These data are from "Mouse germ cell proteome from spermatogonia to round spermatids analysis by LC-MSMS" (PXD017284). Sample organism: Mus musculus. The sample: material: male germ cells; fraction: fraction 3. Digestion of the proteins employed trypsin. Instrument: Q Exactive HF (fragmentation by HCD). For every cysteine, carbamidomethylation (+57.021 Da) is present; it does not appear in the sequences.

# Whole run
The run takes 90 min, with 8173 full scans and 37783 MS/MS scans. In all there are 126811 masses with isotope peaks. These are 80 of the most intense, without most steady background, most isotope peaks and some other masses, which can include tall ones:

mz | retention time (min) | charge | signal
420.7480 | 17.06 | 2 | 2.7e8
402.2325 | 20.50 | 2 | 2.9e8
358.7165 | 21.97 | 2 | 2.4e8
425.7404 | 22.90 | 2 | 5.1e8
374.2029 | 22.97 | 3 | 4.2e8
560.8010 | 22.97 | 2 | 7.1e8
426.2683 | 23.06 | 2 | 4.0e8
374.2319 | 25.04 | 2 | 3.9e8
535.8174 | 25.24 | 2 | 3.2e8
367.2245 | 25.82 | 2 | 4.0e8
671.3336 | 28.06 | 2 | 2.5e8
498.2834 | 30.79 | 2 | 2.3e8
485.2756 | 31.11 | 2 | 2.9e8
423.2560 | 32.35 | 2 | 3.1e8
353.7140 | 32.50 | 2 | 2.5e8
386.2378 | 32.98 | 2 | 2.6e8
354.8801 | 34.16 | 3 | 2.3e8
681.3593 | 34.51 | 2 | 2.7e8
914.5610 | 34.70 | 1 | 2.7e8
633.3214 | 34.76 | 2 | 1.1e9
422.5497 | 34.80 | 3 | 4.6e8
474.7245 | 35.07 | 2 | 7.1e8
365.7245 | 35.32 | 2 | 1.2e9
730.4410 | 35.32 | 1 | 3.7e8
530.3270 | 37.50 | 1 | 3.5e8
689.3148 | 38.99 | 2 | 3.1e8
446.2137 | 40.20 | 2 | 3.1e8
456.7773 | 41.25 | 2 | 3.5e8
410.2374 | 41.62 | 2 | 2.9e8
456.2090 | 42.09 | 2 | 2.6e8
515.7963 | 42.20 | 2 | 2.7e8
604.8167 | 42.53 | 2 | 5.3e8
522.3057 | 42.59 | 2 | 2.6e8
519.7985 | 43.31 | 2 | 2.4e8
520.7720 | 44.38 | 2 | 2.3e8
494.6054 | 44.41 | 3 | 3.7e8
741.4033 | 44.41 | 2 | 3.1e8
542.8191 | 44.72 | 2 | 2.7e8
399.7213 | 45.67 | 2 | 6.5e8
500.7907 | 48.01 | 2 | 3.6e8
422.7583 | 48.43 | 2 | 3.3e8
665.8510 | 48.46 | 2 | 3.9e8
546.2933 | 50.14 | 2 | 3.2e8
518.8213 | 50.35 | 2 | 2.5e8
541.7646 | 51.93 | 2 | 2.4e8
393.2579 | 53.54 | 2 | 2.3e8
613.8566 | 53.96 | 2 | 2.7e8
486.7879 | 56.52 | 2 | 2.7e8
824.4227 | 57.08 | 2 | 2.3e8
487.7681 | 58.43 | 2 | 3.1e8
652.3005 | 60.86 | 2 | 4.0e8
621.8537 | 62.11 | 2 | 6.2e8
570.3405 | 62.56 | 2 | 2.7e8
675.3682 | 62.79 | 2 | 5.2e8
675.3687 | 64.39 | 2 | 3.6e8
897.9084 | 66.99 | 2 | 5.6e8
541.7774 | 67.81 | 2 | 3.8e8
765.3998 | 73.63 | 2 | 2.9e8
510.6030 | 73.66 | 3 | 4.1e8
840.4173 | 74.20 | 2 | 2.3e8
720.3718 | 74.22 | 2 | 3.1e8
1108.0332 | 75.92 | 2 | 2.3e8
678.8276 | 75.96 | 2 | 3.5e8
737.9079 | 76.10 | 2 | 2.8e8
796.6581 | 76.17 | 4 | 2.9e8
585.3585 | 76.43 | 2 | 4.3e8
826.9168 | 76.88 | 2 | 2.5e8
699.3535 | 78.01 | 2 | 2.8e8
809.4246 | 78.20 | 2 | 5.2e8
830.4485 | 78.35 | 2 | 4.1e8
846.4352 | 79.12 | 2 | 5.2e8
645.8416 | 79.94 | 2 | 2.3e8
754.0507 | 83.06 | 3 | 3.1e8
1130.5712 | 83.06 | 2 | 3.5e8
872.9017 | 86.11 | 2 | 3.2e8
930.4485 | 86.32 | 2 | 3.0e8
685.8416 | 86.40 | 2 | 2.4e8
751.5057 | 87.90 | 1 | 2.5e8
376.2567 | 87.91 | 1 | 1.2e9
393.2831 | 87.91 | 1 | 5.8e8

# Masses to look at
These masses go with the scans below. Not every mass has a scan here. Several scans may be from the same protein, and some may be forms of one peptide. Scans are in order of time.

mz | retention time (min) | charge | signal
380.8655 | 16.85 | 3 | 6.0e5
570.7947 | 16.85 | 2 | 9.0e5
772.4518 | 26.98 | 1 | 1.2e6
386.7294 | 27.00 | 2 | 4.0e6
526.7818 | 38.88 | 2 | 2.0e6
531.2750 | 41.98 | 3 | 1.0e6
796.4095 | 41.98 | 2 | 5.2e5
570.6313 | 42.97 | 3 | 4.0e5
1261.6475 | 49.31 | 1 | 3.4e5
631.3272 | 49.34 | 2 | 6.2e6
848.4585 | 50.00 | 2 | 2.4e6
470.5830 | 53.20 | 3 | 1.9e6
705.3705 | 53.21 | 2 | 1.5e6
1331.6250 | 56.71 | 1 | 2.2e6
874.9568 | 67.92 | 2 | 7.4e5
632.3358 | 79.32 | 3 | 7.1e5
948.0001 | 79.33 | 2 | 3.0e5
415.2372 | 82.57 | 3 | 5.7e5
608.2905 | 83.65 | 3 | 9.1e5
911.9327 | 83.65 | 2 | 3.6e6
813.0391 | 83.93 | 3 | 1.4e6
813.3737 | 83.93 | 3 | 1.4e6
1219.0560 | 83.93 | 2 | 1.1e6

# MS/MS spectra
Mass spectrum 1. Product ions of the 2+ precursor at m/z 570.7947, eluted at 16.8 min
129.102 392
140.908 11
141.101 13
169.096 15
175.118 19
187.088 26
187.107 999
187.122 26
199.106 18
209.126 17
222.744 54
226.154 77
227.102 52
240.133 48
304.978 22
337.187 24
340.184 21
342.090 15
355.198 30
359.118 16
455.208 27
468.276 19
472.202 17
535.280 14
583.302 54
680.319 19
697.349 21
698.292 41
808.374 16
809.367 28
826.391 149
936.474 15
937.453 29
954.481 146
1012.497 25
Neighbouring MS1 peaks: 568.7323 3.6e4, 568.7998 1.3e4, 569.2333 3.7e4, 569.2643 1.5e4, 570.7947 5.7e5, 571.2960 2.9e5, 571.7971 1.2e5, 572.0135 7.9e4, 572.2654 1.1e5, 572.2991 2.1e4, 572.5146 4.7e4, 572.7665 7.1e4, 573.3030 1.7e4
Peak assignments: 187.107 is y(2) +PA, 1012.497 is y(9), 226.154 is b(2) +KP, 355.198 is b(3) +E, 468.276 is b(4) +L, 583.302 is b(5) +D, 697.349 is b(6) +N, 826.391 is b(7) +E, 954.481 is b(8) +K, 169.096 is y(2)-H2O, 209.126 is b(2)-NH3, 337.187 is b(3)-H2O, 680.319 is b(6)-NH3, 808.374 is b(7)-H2O, 809.367 is b(7)-NH3, 936.474 is b(8)-H2O, 937.453 is b(8)-NH3, 199.106 is int PE-CO, 227.102 is int PE, 340.184 is int PEL, 359.118 is int DNE, 472.202 is int ELDN, 698.292 is int PELDNE
ID: KPELDNEKPA [99%]
Source protein: Calcyclin-binding protein (Cacybp, Q9CXW3)

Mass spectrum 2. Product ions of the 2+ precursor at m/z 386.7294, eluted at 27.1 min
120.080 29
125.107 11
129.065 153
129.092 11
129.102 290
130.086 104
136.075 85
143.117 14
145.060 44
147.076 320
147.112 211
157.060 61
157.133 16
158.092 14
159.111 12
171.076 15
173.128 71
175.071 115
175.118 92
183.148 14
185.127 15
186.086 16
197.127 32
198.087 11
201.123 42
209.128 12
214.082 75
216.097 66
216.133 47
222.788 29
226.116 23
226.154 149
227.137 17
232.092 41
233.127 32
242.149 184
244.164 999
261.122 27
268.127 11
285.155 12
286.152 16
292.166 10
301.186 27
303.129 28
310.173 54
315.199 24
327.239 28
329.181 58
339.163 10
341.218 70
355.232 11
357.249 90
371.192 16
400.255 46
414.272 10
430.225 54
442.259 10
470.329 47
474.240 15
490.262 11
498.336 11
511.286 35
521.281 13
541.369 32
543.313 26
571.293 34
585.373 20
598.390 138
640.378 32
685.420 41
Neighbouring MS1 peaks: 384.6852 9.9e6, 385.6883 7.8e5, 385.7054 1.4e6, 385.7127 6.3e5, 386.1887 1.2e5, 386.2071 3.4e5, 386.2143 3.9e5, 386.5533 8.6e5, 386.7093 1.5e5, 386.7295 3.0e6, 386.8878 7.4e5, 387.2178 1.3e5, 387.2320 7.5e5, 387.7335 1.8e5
Peak assignments: 147.112 is y(1) +K, 244.164 is y(2) +P, 357.249 is y(3) +L, 470.329 is y(4) +L, 541.369 is y(5) +A, 598.390 is y(6) +G, 685.420 is y(7) +S, 175.071 is b(2) +SS, 232.092 is b(3) +G, 303.129 is b(4) +A, 129.102 is y(1)-H2O, 130.086 is y(1)-NH3, 226.154 is y(2)-H2O, 227.137 is y(2)-NH3, 157.060 is b(2)-H2O, 214.082 is b(3)-H2O, 511.286 is b(6)-H2O, 147.076 is a(2), 129.065 is int GA, 145.060 is int SG, 157.133 is int AL-CO, 185.127 is int AL, 198.087 is int SGA-H2O, 216.097 is int SGA, 242.149 is int GAL, 329.181 is int SGAL, 355.232 is int GALL
ID: SSGALLPK [90%]; else KSAELPK [5%]

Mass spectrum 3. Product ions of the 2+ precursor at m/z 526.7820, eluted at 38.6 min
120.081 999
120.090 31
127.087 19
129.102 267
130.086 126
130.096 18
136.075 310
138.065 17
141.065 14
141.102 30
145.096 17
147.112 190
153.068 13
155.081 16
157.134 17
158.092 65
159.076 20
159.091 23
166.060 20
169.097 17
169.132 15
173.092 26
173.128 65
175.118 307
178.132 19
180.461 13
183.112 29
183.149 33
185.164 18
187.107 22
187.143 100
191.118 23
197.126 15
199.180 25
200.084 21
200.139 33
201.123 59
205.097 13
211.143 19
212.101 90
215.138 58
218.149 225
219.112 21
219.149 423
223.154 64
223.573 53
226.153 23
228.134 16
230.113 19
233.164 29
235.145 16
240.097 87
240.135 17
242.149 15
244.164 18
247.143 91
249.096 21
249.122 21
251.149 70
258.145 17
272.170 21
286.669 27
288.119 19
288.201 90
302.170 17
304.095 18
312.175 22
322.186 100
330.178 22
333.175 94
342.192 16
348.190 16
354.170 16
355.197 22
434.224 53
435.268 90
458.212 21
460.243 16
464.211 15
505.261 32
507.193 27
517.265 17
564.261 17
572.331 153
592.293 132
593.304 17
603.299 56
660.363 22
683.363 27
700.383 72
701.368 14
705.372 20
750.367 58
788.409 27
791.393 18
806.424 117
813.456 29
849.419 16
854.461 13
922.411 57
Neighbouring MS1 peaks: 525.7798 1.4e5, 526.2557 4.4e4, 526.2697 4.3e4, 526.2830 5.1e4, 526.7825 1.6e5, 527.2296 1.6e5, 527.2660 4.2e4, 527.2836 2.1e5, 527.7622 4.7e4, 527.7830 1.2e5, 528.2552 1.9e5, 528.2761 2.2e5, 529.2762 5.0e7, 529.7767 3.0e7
Peak assignments: 147.112 is y(1) +K, 218.149 is y(2) +A, 333.175 is y(3) +N(deam), 434.224 is y(4) +T, 505.261 is y(5) +A, 592.293 is y(6) +S, 705.372 is y(7) +L, 806.424 is y(8) +T, 247.143 is b(2) +FV, 348.190 is b(3) +T, 129.102 is y(1)-H2O, 130.086 is y(1)-NH3, 200.139 is y(2)-H2O, 201.123 is y(2)-NH3, 788.409 is y(8)-H2O, 330.178 is b(3)-H2O, 219.149 is a(2), 141.065 is int SA-H2O, 145.096 is int AT-CO, 155.081 is int AT-H2O, 159.076 is int SA, 173.092 is int AT, 187.143 is int TL-CO, 197.126 is int TL-H2O, 215.138 is int TL, 288.119 is int ATN(deam), 302.170 is int TLS, 120.081 is immonium F
ID: FVTLSATN(deam)AK [99%]
Source protein: ATPase WRNIP1 (Wrnip1, Q91XU0)

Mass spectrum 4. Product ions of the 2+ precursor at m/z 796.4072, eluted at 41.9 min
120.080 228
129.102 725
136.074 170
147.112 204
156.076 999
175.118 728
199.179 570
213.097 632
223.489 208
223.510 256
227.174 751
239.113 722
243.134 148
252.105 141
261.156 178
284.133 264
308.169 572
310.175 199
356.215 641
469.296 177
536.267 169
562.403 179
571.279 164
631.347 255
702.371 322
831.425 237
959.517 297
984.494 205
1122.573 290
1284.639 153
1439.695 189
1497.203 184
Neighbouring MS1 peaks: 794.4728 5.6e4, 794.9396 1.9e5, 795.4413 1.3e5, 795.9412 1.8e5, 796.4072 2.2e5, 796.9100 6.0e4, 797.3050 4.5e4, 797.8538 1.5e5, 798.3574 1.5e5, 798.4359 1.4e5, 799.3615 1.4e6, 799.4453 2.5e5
Peak assignments: 156.076 is y(1) +H, 213.097 is y(2) +G, 284.133 is y(3) +A, 571.279 is y(6) +TSV, 984.494 is y(10), 1284.639 is y(13) +NSV, 308.169 is b(3) +AVH, 1122.573 is b(11)
ID: AVHNSVTAQLTSVAGH [90%]
Source protein: Zinc finger CCHC domain-containing protein 3 (Zcchc3, Q8BPK2)

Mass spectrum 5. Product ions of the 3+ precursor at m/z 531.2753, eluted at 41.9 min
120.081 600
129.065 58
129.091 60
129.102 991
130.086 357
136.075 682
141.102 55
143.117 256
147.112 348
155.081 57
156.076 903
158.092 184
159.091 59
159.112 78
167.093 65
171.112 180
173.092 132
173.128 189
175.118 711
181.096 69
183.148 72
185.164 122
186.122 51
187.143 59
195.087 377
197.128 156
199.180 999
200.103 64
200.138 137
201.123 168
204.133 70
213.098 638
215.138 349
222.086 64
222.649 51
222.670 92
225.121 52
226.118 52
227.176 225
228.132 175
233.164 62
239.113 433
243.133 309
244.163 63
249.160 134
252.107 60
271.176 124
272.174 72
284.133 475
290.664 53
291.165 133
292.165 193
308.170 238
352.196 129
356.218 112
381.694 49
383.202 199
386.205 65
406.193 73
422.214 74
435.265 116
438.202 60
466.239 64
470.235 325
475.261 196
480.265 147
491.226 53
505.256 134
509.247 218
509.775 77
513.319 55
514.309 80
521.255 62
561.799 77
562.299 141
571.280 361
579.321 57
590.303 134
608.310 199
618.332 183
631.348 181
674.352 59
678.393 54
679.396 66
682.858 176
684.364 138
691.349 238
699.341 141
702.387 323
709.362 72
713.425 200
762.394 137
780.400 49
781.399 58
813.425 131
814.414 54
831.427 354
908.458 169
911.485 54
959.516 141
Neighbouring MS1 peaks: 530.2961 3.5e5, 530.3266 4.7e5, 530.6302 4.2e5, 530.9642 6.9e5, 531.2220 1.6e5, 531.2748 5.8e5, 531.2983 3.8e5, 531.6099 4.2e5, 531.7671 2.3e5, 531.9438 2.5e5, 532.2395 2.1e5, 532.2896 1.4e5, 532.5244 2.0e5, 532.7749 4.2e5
The same neutral mass as scan 4, at another charge and at about the same time. The peaks in common include that scan's b(3), y(1), y(2), y(3) and y(6).
Peak assignments: 156.076 is y(1) +H, 213.098 is y(2) +G, 284.133 is y(3) +A, 383.202 is y(4) +V, 470.235 is y(5) +S, 571.280 is y(6) +T, 684.364 is y(7) +L, 171.112 is b(2) +AV, 308.170 is b(3) +H, 422.214 is b(4) +N, 509.247 is b(5) +S, 608.310 is b(6) +V, 709.362 is b(7) +T, 780.400 is b(8) +A, 908.458 is b(9) +Q, 561.799 is b(11)²⁺ +LT, 195.087 is y(2)-H2O, 590.303 is b(6)-H2O, 691.349 is b(7)-H2O, 762.394 is b(8)-H2O, 381.694 is b(8)-H2O²⁺, 143.117 is a(2), 228.132 is int VAG
ID: AVHNSVTAQLTSVAGH [99%]
Source protein: Zinc finger CCHC domain-containing protein 3 (Zcchc3, Q8BPK2)
Likely also present: LIELYKEAGVGKDR, 3+, precursor 530.96. Ions: 175.118 is y(1), 227.176 is b(2), 356.218 is b(3), 475.261 is y(4), 631.348 is y(6), 702.387 is y(7), 831.427 is y(8)

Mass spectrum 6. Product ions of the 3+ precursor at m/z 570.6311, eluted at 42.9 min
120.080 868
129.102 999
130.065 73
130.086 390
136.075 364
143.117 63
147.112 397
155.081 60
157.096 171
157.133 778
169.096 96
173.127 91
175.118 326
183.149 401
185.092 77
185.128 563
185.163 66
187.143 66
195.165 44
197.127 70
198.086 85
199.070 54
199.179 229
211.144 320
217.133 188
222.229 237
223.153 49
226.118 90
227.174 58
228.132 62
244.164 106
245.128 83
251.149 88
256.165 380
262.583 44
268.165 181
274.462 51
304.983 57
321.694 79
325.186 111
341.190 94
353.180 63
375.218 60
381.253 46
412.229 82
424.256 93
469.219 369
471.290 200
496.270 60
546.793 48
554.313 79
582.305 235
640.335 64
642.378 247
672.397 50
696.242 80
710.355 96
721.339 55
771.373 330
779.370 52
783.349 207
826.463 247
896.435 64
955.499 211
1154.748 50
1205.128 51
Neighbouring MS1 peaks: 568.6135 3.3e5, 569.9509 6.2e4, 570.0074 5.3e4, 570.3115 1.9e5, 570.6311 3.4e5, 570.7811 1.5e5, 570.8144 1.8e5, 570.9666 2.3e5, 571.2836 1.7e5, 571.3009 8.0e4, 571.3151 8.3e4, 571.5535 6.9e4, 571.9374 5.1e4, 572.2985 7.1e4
Peak assignments: 147.112 is y(1) +K, 375.218 is y(3) +LD, 642.378 is y(6) +PAV, 321.694 is y(6)²⁺, 826.463 is y(8) +PS, 251.149 is b(2) +HL, 469.219 is b(4) +M(ox)A, 582.305 is b(5) +L, 710.355 is b(6) +Q, 129.102 is y(1)-H2O, 130.086 is y(1)-NH3, 223.153 is a(2), 554.313 is a(5)
ID: HLM(ox)ALQSSPSPAVLDK [99%]
Source protein: ATPase PAAT (Paat, Q9D2Q3)

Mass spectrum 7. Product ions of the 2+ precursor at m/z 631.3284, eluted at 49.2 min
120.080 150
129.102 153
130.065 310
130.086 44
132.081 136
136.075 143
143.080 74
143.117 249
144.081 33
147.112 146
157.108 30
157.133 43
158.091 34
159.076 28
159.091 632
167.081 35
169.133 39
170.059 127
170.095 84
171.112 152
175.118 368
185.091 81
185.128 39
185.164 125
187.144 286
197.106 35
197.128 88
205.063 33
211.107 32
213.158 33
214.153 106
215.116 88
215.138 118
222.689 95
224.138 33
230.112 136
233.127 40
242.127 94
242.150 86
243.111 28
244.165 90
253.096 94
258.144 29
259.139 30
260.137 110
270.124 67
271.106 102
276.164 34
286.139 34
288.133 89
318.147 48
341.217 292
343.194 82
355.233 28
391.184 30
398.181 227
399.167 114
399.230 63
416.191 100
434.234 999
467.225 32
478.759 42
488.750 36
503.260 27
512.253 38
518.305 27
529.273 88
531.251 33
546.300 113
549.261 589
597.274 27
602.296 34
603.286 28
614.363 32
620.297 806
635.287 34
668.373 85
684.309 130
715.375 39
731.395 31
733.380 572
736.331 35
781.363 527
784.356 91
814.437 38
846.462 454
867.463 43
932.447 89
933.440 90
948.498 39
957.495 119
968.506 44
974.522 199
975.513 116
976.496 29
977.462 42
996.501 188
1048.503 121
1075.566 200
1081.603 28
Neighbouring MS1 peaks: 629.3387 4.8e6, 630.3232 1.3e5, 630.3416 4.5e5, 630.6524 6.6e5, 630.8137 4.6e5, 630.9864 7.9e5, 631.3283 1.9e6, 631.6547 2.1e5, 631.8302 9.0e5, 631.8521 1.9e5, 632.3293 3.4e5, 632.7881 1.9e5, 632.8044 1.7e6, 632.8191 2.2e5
Peak assignments: 175.118 is y(1) +R, 276.164 is y(2) +T, 434.234 is y(4) +SA, 549.261 is y(5) +N(deam), 620.297 is y(6) +A, 733.380 is y(7) +L, 846.462 is y(8) +L, 974.522 is y(9) +Q, 1075.566 is y(10) +T, 288.133 is b(2) +WT, 416.191 is b(3) +Q, 529.273 is b(4) +L, 157.108 is y(1)-H2O, 158.091 is y(1)-NH3, 259.139 is y(2)-NH3, 531.251 is y(5)-H2O, 715.375 is y(7)-H2O, 957.495 is y(9)-NH3, 478.759 is y(9)-H2O²⁺, 270.124 is b(2)-H2O, 398.181 is b(3)-H2O, 399.167 is b(3)-NH3, 512.253 is b(4)-NH3, 260.137 is a(2), 157.133 is int LA-CO, 159.076 is int SA, 185.128 is int LA, 214.153 is int QL-CO, 230.112 is int TQ, 242.150 is int QL, 343.194 is int TQL, 355.233 is int QLL, 159.091 is immonium W
ID: WTQLLAN(deam)SATR [99%]
Source protein: Spectrin alpha chain, non-erythrocytic 1 (Sptan1, P16546)

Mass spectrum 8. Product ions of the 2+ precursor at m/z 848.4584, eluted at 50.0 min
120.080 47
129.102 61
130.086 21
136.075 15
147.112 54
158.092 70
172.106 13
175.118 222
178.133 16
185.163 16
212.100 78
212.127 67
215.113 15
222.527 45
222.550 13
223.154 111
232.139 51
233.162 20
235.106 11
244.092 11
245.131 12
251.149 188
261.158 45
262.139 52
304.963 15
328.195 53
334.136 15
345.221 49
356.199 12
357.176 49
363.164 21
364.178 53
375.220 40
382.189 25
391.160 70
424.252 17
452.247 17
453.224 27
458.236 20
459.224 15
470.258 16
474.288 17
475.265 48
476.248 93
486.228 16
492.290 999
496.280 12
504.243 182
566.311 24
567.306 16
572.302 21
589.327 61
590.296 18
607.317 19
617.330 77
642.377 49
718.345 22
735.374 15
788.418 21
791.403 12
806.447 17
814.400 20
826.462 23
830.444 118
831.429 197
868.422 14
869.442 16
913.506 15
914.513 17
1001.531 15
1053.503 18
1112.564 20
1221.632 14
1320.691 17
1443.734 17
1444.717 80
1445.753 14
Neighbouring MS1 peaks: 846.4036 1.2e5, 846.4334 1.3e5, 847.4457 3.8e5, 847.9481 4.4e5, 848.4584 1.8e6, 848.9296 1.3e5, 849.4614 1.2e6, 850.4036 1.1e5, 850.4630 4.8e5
Peak assignments: 147.112 is y(1) +K, 262.139 is y(2) +D, 375.220 is y(3) +L, 474.288 is y(4) +V, 642.377 is y(6) +PA, 826.462 is y(8) +PS, 913.506 is y(9) +S, 1443.734 is y(14), 251.149 is b(2) +HL, 382.189 is b(3) +M, 453.224 is b(4) +A, 566.311 is b(5) +L, 868.422 is b(8) +QSS, 129.102 is y(1)-H2O, 130.086 is y(1)-NH3, 364.178 is b(3)-H2O, 223.154 is a(2), 914.513 is y(9) M+1
ID: HLMALQSSPSPAVLDK selected as M+2 [90%]
Source protein: ATPase PAAT (Paat, Q9D2Q3)

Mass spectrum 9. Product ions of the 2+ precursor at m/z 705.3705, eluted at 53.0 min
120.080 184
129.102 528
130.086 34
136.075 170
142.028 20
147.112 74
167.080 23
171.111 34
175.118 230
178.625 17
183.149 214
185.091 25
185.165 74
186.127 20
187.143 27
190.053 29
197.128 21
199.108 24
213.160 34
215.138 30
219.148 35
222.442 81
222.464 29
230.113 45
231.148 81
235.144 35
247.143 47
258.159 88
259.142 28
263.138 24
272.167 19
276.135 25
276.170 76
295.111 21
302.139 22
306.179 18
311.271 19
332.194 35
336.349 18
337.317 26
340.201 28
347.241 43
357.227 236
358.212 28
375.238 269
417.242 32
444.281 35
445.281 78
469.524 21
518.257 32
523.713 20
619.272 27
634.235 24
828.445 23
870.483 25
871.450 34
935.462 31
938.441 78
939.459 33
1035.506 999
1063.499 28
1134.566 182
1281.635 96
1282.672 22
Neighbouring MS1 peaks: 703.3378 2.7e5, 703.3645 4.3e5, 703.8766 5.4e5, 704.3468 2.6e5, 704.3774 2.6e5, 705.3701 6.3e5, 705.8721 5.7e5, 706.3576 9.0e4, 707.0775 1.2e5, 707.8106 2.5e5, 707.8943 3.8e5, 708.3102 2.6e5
Peak assignments: 175.118 is y(1) +R, 417.242 is y(3) +IE, 938.441 is y(8), 1035.506 is y(9) +P, 518.257 is y(9)²⁺, 1134.566 is y(10) +V, 1281.635 is y(11) +F, 276.170 is b(2) +KF, 375.238 is b(3) +V, 258.159 is b(2)-H2O, 259.142 is b(2)-NH3, 357.227 is b(3)-H2O, 358.212 is b(3)-NH3, 347.241 is a(3), 167.080 is int PS-H2O, 185.091 is int PS, 197.128 is int VP, 219.148 is int FV-CO, 247.143 is int FV, 619.272 is int PSFSAE, 120.080 is immonium F
ID: KFVPSFSAEIER [99%]
Source protein: Origin recognition complex subunit 2 (Orc2, Q60862)

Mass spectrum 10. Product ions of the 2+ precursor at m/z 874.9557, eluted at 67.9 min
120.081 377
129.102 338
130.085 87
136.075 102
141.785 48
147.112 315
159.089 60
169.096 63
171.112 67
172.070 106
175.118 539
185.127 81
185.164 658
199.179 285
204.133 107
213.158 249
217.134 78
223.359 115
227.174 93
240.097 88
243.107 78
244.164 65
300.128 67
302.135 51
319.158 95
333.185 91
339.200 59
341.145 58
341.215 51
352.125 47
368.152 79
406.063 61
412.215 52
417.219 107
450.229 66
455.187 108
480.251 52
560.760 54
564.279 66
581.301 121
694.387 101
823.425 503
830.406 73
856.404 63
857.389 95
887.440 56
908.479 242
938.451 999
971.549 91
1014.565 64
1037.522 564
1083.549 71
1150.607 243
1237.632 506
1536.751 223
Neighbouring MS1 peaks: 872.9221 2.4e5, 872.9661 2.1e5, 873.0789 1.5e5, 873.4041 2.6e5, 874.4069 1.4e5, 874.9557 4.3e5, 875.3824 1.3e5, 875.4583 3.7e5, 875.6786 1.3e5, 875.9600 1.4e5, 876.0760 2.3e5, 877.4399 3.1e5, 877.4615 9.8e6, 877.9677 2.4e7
Peak assignments: 175.118 is y(1) +R, 333.185 is y(3) +SA, 480.251 is y(4) +F, 581.301 is y(5) +T, 694.387 is y(6) +L, 823.425 is y(7) +E, 938.451 is y(8) +N(deam), 1037.522 is y(9) +V, 1150.607 is y(10) +L, 1237.632 is y(11) +S, 1536.751 is y(14) +GNQ, 213.158 is b(2) +VI, 564.279 is y(5)-NH3, 908.479 is b(9)-H2O, 185.164 is a(2), 171.112 is int IG, 172.070 is int GN, 243.107 is int NQ, 300.128 is int GNQ, 120.081 is immonium F
ID: VIGNQSLVN(deam)ELTFSAR [99%]
Source protein: Delta(3,5)-Delta(2,4)-dienoyl-CoA isomerase, mitochondrial (Ech1, O35459)

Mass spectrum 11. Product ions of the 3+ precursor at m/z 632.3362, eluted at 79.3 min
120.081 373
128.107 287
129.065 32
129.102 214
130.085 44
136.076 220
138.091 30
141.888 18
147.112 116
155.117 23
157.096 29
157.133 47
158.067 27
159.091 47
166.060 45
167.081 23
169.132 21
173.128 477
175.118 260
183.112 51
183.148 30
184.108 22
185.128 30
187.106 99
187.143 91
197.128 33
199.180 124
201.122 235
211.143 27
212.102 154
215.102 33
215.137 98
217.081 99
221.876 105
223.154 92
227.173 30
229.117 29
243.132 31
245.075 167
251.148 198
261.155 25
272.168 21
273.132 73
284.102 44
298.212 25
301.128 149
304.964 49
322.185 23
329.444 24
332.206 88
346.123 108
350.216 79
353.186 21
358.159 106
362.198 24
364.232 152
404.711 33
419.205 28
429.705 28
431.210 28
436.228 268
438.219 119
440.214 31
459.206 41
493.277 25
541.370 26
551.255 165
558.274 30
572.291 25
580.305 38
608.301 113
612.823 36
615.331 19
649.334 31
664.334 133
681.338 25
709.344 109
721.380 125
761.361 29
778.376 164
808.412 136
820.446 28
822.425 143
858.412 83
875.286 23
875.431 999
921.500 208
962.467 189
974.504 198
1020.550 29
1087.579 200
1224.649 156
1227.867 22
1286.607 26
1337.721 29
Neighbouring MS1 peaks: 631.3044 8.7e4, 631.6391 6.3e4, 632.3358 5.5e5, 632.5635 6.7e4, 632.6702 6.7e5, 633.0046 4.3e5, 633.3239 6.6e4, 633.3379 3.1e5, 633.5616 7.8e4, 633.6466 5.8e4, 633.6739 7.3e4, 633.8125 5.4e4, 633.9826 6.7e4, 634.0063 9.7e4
Peak assignments: 175.118 is y(1) +R, 322.185 is y(2) +F, 436.228 is y(3) +N, 551.255 is y(4) +D, 664.334 is y(5) +I, 778.376 is y(6) +N, 875.431 is y(7) +P, 438.219 is y(7)²⁺, 974.504 is y(8) +V, 1087.579 is y(9) +L, 1224.649 is y(10) +H, 612.823 is y(10)²⁺, 1337.721 is y(11) +L, 201.122 is b(2) +VT, 558.274 is b(5) +DEI, 808.412 is b(7) +LH, 404.711 is b(7)²⁺, 921.500 is b(8) +L, 419.205 is y(3)-NH3, 761.361 is y(6)-NH3, 858.412 is y(7)-NH3, 429.705 is y(7)-NH3²⁺, 183.112 is b(2)-H2O, 721.380 is b(13)-H2O²⁺, 173.128 is a(2), 169.132 is int VP-CO, 184.108 is int PN-CO, 197.128 is int VP, 199.180 is int IL-CO, 212.102 is int PN, 215.137 is int EI-CO, 217.081 is int TD, 223.154 is int LH-CO, 227.173 is int IL, 229.117 is int ID, 243.132 is int EI, 245.075 is int DE, 251.148 is int LH, 346.123 is int TDE, 350.216 is int HLV, 358.159 is int DEI, 364.232 is int ILH, 440.214 is int PNID, 459.206 is int TDEI, 493.277 is int EILH, 120.081 is immonium F
ID: VTDEILHLVPNIDNFR [99%]
Source protein: Poly(A) polymerase alpha (Papola, Q61183)

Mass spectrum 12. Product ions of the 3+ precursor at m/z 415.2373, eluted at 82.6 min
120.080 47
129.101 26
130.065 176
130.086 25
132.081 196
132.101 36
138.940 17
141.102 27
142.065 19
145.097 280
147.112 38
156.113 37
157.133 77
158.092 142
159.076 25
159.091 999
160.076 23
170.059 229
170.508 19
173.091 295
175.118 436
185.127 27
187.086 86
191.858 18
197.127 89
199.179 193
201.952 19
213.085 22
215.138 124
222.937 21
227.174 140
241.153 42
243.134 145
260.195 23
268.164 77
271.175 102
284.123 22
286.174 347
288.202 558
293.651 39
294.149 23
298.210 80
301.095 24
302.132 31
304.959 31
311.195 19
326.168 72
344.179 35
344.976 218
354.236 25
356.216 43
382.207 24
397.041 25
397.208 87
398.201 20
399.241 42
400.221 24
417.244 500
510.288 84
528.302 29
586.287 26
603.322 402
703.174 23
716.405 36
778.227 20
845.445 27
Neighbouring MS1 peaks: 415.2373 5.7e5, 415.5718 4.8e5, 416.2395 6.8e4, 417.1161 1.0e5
Peak assignments: 175.118 is y(1) +R, 288.202 is y(2) +L, 417.244 is y(3) +E, 603.322 is y(4) +W, 716.405 is y(5) +L, 845.445 is y(6) +E, 173.091 is b(2) +TA, 286.174 is b(3) +L, 528.302 is b(5) +LE, 158.092 is y(1)-NH3, 271.175 is y(2)-NH3, 400.221 is y(3)-NH3, 293.651 is y(4)-NH3²⁺, 268.164 is b(3)-H2O, 510.288 is b(5)-H2O, 145.097 is a(2), 157.133 is int AL-CO, 185.127 is int AL, 199.179 is int LL-CO, 215.138 is int LE-CO, 227.174 is int LL, 243.134 is int LE, 298.210 is int ALL, 356.216 is int LLE, 159.091 is immonium W
ID: TALLELWELR [99%]
Source protein: Spectrin alpha chain, non-erythrocytic 1 (Sptan1, P16546)

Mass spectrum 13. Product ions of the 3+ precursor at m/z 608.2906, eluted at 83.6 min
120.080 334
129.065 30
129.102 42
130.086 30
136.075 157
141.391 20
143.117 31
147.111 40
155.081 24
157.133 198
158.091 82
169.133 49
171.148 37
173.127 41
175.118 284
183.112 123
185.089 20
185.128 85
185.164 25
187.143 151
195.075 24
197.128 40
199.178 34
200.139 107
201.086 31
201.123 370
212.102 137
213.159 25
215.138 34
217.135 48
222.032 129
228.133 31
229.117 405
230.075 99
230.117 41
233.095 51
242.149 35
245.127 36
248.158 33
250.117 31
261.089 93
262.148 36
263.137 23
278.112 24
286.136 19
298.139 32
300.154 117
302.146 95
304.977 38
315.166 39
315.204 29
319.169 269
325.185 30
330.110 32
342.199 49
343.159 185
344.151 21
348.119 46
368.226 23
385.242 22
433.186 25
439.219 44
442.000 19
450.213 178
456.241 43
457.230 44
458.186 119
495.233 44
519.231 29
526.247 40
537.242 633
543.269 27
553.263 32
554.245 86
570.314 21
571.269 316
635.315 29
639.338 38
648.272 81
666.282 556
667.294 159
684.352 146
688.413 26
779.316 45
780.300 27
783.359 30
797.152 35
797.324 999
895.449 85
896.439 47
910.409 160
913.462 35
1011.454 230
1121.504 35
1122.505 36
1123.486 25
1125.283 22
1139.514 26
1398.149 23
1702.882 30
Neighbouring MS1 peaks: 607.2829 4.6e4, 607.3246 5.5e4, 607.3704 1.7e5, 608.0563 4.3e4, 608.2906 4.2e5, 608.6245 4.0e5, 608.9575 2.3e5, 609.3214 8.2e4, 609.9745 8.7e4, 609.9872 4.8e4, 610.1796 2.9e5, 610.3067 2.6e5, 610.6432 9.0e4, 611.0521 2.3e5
Peak assignments: 175.118 is y(1) +R, 262.148 is y(2) +S, 319.169 is y(3) +G, 450.213 is y(4) +M, 537.242 is y(5) +S, 666.282 is y(6) +E, 797.324 is y(7) +M, 910.409 is y(8) +I, 1011.454 is y(9) +T, 1139.514 is y(10) +Q, 229.117 is b(2) +ID, 342.199 is b(3) +L, 457.230 is b(4) +D, 571.269 is b(5) +N, 684.352 is b(6) +I, 913.462 is b(8) +QT, 158.091 is y(1)-NH3, 245.127 is y(2)-NH3, 302.146 is y(3)-NH3, 433.186 is y(4)-NH3, 519.231 is y(5)-H2O, 648.272 is y(6)-H2O, 779.316 is y(7)-H2O, 780.300 is y(7)-NH3, 1121.504 is y(10)-H2O, 439.219 is b(4)-H2O, 553.263 is b(5)-H2O, 554.245 is b(5)-NH3, 895.449 is b(8)-H2O, 896.439 is b(8)-NH3, 201.123 is a(2), 187.143 is int TI-CO, 197.128 is int TI-H2O, 200.139 is int NI-CO, 215.138 is int TI, 228.133 is int NI, 230.075 is int DN, 233.095 is int ME-CO, 242.149 is int IQ, 261.089 is int ME, 330.110 is int MES-H2O, 343.159 is int LDN, 348.119 is int MES, 456.241 is int LDNI, 458.186 is int DLDN, 1122.505 is y(10)-H2O M+1
ID: IDLDNIQTIMESMGSR [99%]
Source protein: ATPase PAAT (Paat, Q9D2Q3)

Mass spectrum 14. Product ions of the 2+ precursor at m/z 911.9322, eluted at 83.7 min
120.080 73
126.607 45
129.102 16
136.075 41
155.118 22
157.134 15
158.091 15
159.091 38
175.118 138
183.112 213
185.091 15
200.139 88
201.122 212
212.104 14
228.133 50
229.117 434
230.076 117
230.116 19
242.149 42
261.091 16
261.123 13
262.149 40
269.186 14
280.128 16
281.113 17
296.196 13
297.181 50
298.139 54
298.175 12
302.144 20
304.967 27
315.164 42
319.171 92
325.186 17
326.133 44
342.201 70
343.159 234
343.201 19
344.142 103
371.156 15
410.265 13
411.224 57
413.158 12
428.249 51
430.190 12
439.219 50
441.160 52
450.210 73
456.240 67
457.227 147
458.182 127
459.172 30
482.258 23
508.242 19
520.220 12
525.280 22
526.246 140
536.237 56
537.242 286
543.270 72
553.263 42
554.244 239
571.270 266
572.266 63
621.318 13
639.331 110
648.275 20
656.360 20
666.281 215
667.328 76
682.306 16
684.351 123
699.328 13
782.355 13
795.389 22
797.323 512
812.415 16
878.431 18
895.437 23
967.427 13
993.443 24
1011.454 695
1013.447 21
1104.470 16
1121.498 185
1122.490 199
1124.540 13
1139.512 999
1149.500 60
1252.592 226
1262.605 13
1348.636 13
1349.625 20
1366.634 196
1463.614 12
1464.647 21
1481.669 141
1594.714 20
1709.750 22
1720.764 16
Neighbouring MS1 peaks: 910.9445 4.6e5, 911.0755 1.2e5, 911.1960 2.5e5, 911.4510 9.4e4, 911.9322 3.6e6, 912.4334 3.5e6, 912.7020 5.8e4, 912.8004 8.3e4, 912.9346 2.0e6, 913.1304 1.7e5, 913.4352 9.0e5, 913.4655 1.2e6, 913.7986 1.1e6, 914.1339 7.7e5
Same neutral mass as scan 13, at another charge and at about the same time. Shared peaks include scan 13's y(2), y(3), y(4), y(5), y(6), y(7), y(9) and y(10).
Peak assignments: 175.118 is y(1) +R, 262.149 is y(2) +S, 319.171 is y(3) +G, 450.210 is y(4) +M, 537.242 is y(5) +S, 666.281 is y(6) +E, 797.323 is y(7) +M, 1011.454 is y(9) +TI, 1139.512 is y(10) +Q, 1252.592 is y(11) +I, 1366.634 is y(12) +N, 1481.669 is y(13) +D, 229.117 is b(2) +ID, 342.201 is b(3) +L, 457.227 is b(4) +D, 571.270 is b(5) +N, 684.351 is b(6) +I, 812.415 is b(7) +Q, 158.091 is y(1)-NH3, 302.144 is y(3)-NH3, 520.220 is y(5)-NH3, 648.275 is y(6)-H2O, 993.443 is y(9)-H2O, 1121.498 is y(10)-H2O, 1122.490 is y(10)-NH3, 1348.636 is y(12)-H2O, 1349.625 is y(12)-NH3, 1464.647 is y(13)-NH3, 439.219 is b(4)-H2O, 553.263 is b(5)-H2O, 554.244 is b(5)-NH3, 667.328 is b(6)-NH3, 795.389 is b(7)-NH3, 895.437 is b(8)-H2O, 201.122 is a(2), 543.270 is a(5), 656.360 is a(6), 200.139 is int NI-CO, 228.133 is int NI, 230.076 is int DN, 242.149 is int IQ, 261.091 is int ME, 343.159 is int LDN, 344.142 is int DLD, 456.240 is int LDNI, 458.182 is int DLDN
ID: IDLDNIQTIMESMGSR [99%]
Source protein: ATPase PAAT (Paat, Q9D2Q3)

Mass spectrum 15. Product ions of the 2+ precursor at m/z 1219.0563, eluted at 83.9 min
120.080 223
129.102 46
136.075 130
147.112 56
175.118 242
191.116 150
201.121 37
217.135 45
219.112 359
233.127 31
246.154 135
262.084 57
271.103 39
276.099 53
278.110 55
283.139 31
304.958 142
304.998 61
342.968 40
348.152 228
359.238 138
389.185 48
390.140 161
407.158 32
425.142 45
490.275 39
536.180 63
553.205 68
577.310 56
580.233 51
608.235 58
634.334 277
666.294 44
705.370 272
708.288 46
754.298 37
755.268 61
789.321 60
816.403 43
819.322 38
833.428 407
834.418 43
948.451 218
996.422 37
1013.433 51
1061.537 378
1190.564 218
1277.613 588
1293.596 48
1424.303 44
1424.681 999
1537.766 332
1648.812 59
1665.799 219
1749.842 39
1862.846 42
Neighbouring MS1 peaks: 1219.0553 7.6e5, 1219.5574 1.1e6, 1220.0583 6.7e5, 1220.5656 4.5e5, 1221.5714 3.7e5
Peak assignments: 175.118 is y(1) +R, 246.154 is y(2) +A, 359.238 is y(3) +L, 490.275 is y(4) +M, 577.310 is y(5) +S, 634.334 is y(6) +G, 705.370 is y(7) +A, 833.428 is y(8) +Q, 948.451 is y(9) +D, 1061.537 is y(10) +L, 1190.564 is y(11) +E, 1277.613 is y(12) +S, 1424.681 is y(13) +F, 1537.766 is y(14) +I, 1665.799 is y(15) +Q, 219.112 is b(2) +AF, 348.152 is b(3) +E, 1013.433 is b(8), 816.403 is y(8)-NH3, 1648.812 is y(15)-NH3, 608.235 is b(5)-NH3, 755.268 is b(6)-NH3, 996.422 is b(8)-NH3, 191.116 is a(2), 262.084 is int NM(ox), 276.099 is int M(ox)Q, 278.110 is int YN, 389.185 is int M(ox)QI, 390.140 is int NM(ox)Q, 553.205 is int YNM(ox)Q, 120.080 is immonium F, 136.075 is immonium Y
ID: AFEYNM(ox)QIFSELDQAGSMLAR [99%]
Source protein: Heme oxygenase 2 (Hmox2, O70252)

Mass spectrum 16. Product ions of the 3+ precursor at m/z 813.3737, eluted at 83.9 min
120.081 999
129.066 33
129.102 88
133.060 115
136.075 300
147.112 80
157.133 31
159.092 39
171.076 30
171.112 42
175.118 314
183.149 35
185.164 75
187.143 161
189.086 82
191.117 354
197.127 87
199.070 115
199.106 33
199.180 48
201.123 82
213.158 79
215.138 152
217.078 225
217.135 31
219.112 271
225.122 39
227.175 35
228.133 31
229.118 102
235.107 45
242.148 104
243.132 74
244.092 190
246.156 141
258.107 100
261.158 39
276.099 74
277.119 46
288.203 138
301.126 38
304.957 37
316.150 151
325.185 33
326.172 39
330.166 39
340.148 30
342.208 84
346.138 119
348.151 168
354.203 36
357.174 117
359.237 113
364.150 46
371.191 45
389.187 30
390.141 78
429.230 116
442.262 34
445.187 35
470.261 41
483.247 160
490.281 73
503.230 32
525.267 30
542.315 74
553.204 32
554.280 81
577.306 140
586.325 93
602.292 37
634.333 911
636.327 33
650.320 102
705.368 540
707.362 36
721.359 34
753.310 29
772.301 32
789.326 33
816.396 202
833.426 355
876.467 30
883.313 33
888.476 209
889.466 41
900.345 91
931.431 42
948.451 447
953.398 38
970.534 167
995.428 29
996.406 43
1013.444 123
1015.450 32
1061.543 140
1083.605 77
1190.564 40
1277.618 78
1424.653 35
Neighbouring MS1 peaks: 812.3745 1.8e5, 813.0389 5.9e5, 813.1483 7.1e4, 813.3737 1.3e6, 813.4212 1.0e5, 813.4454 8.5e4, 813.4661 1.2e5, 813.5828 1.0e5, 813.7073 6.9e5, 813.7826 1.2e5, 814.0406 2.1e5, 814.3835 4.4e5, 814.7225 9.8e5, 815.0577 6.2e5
Peak assignments: 175.118 is y(1) +R, 246.156 is y(2) +A, 359.237 is y(3) +L, 490.281 is y(4) +M, 577.306 is y(5) +S, 634.333 is y(6) +G, 705.368 is y(7) +A, 833.426 is y(8) +Q, 948.451 is y(9) +D, 1061.543 is y(10) +L, 1190.564 is y(11) +E, 1277.618 is y(12) +S, 219.112 is b(2) +AF, 348.151 is b(3) +E, 772.301 is b(6) +YNM(ox), 900.345 is b(7) +Q, 1013.444 is b(8) +I, 342.208 is y(3)-NH3, 816.396 is y(8)-NH3, 931.431 is y(9)-NH3, 883.313 is b(7)-NH3, 995.428 is b(8)-H2O, 996.406 is b(8)-NH3, 191.117 is a(2), 129.066 is int AG, 201.123 is int LD-CO, 215.138 is int EL-CO, 225.122 is int EL-H2O, 229.118 is int LD, 235.107 is int FS, 242.148 is int QI, 243.132 is int EL, 244.092 is int DQ, 261.158 is int IF, 276.099 is int M(ox)Q, 277.119 is int FE, 330.166 is int SEL, 346.138 is int FSE-H2O, 357.174 is int LDQ, 364.150 is int FSE, 389.187 is int M(ox)QI, 390.141 is int NM(ox)Q, 503.230 is int NM(ox)QI, 553.204 is int YNM(ox)Q, 120.081 is immonium F, 136.075 is immonium Y
ID: AFEYNM(ox)QIFSELDQAGSMLAR selected as M+1 [99%]
Source protein: Heme oxygenase 2 (Hmox2, O70252)

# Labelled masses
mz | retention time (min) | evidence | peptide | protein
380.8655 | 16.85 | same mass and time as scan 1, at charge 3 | KPELDNEKPA | Cacybp
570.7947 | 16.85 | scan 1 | KPELDNEKPA | Cacybp
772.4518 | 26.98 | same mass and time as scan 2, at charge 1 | SSGALLPK | -
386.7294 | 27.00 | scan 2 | SSGALLPK | -
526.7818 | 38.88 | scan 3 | FVTLSATN(deam)AK | Wrnip1
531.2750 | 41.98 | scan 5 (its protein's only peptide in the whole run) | AVHNSVTAQLTSVAGH | Zcchc3 (rests on one peptide)
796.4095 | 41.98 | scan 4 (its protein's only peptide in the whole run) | AVHNSVTAQLTSVAGH | Zcchc3 (rests on one peptide)
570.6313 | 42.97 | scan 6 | HLM(ox)ALQSSPSPAVLDK | Paat
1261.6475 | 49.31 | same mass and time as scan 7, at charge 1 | WTQLLAN(deam)SATR | Sptan1
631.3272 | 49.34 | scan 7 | WTQLLAN(deam)SATR | Sptan1
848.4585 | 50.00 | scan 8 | HLMALQSSPSPAVLDK selected as M+2 | Paat
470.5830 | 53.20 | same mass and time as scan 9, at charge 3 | KFVPSFSAEIER | Orc2
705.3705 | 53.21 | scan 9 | KFVPSFSAEIER | Orc2
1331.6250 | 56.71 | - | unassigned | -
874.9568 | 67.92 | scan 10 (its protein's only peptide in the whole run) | VIGNQSLVN(deam)ELTFSAR | Ech1 (rests on one peptide)
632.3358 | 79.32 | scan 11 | VTDEILHLVPNIDNFR | Papola
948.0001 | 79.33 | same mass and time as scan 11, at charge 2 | VTDEILHLVPNIDNFR | Papola
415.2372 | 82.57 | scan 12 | TALLELWELR | Sptan1
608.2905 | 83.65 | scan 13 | IDLDNIQTIMESMGSR | Paat
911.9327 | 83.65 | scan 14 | IDLDNIQTIMESMGSR | Paat
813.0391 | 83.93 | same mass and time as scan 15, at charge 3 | AFEYNM(ox)QIFSELDQAGSMLAR | Hmox2
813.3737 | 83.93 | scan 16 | AFEYNM(ox)QIFSELDQAGSMLAR selected as M+1 | Hmox2
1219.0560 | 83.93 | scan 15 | AFEYNM(ox)QIFSELDQAGSMLAR | Hmox2

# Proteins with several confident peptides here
- Scans 6, 8, 13 and 14: 2 peptides of ATPase PAAT (Paat, Q9D2Q3). These scans cover residues 184-199 and 236-251 of its 444 residues.
- Scans 7 and 12: 2 peptides of Spectrin alpha chain, non-erythrocytic 1 (Sptan1, P16546). These scans cover residues 450-459 and 2065-2075 of its 2472 residues.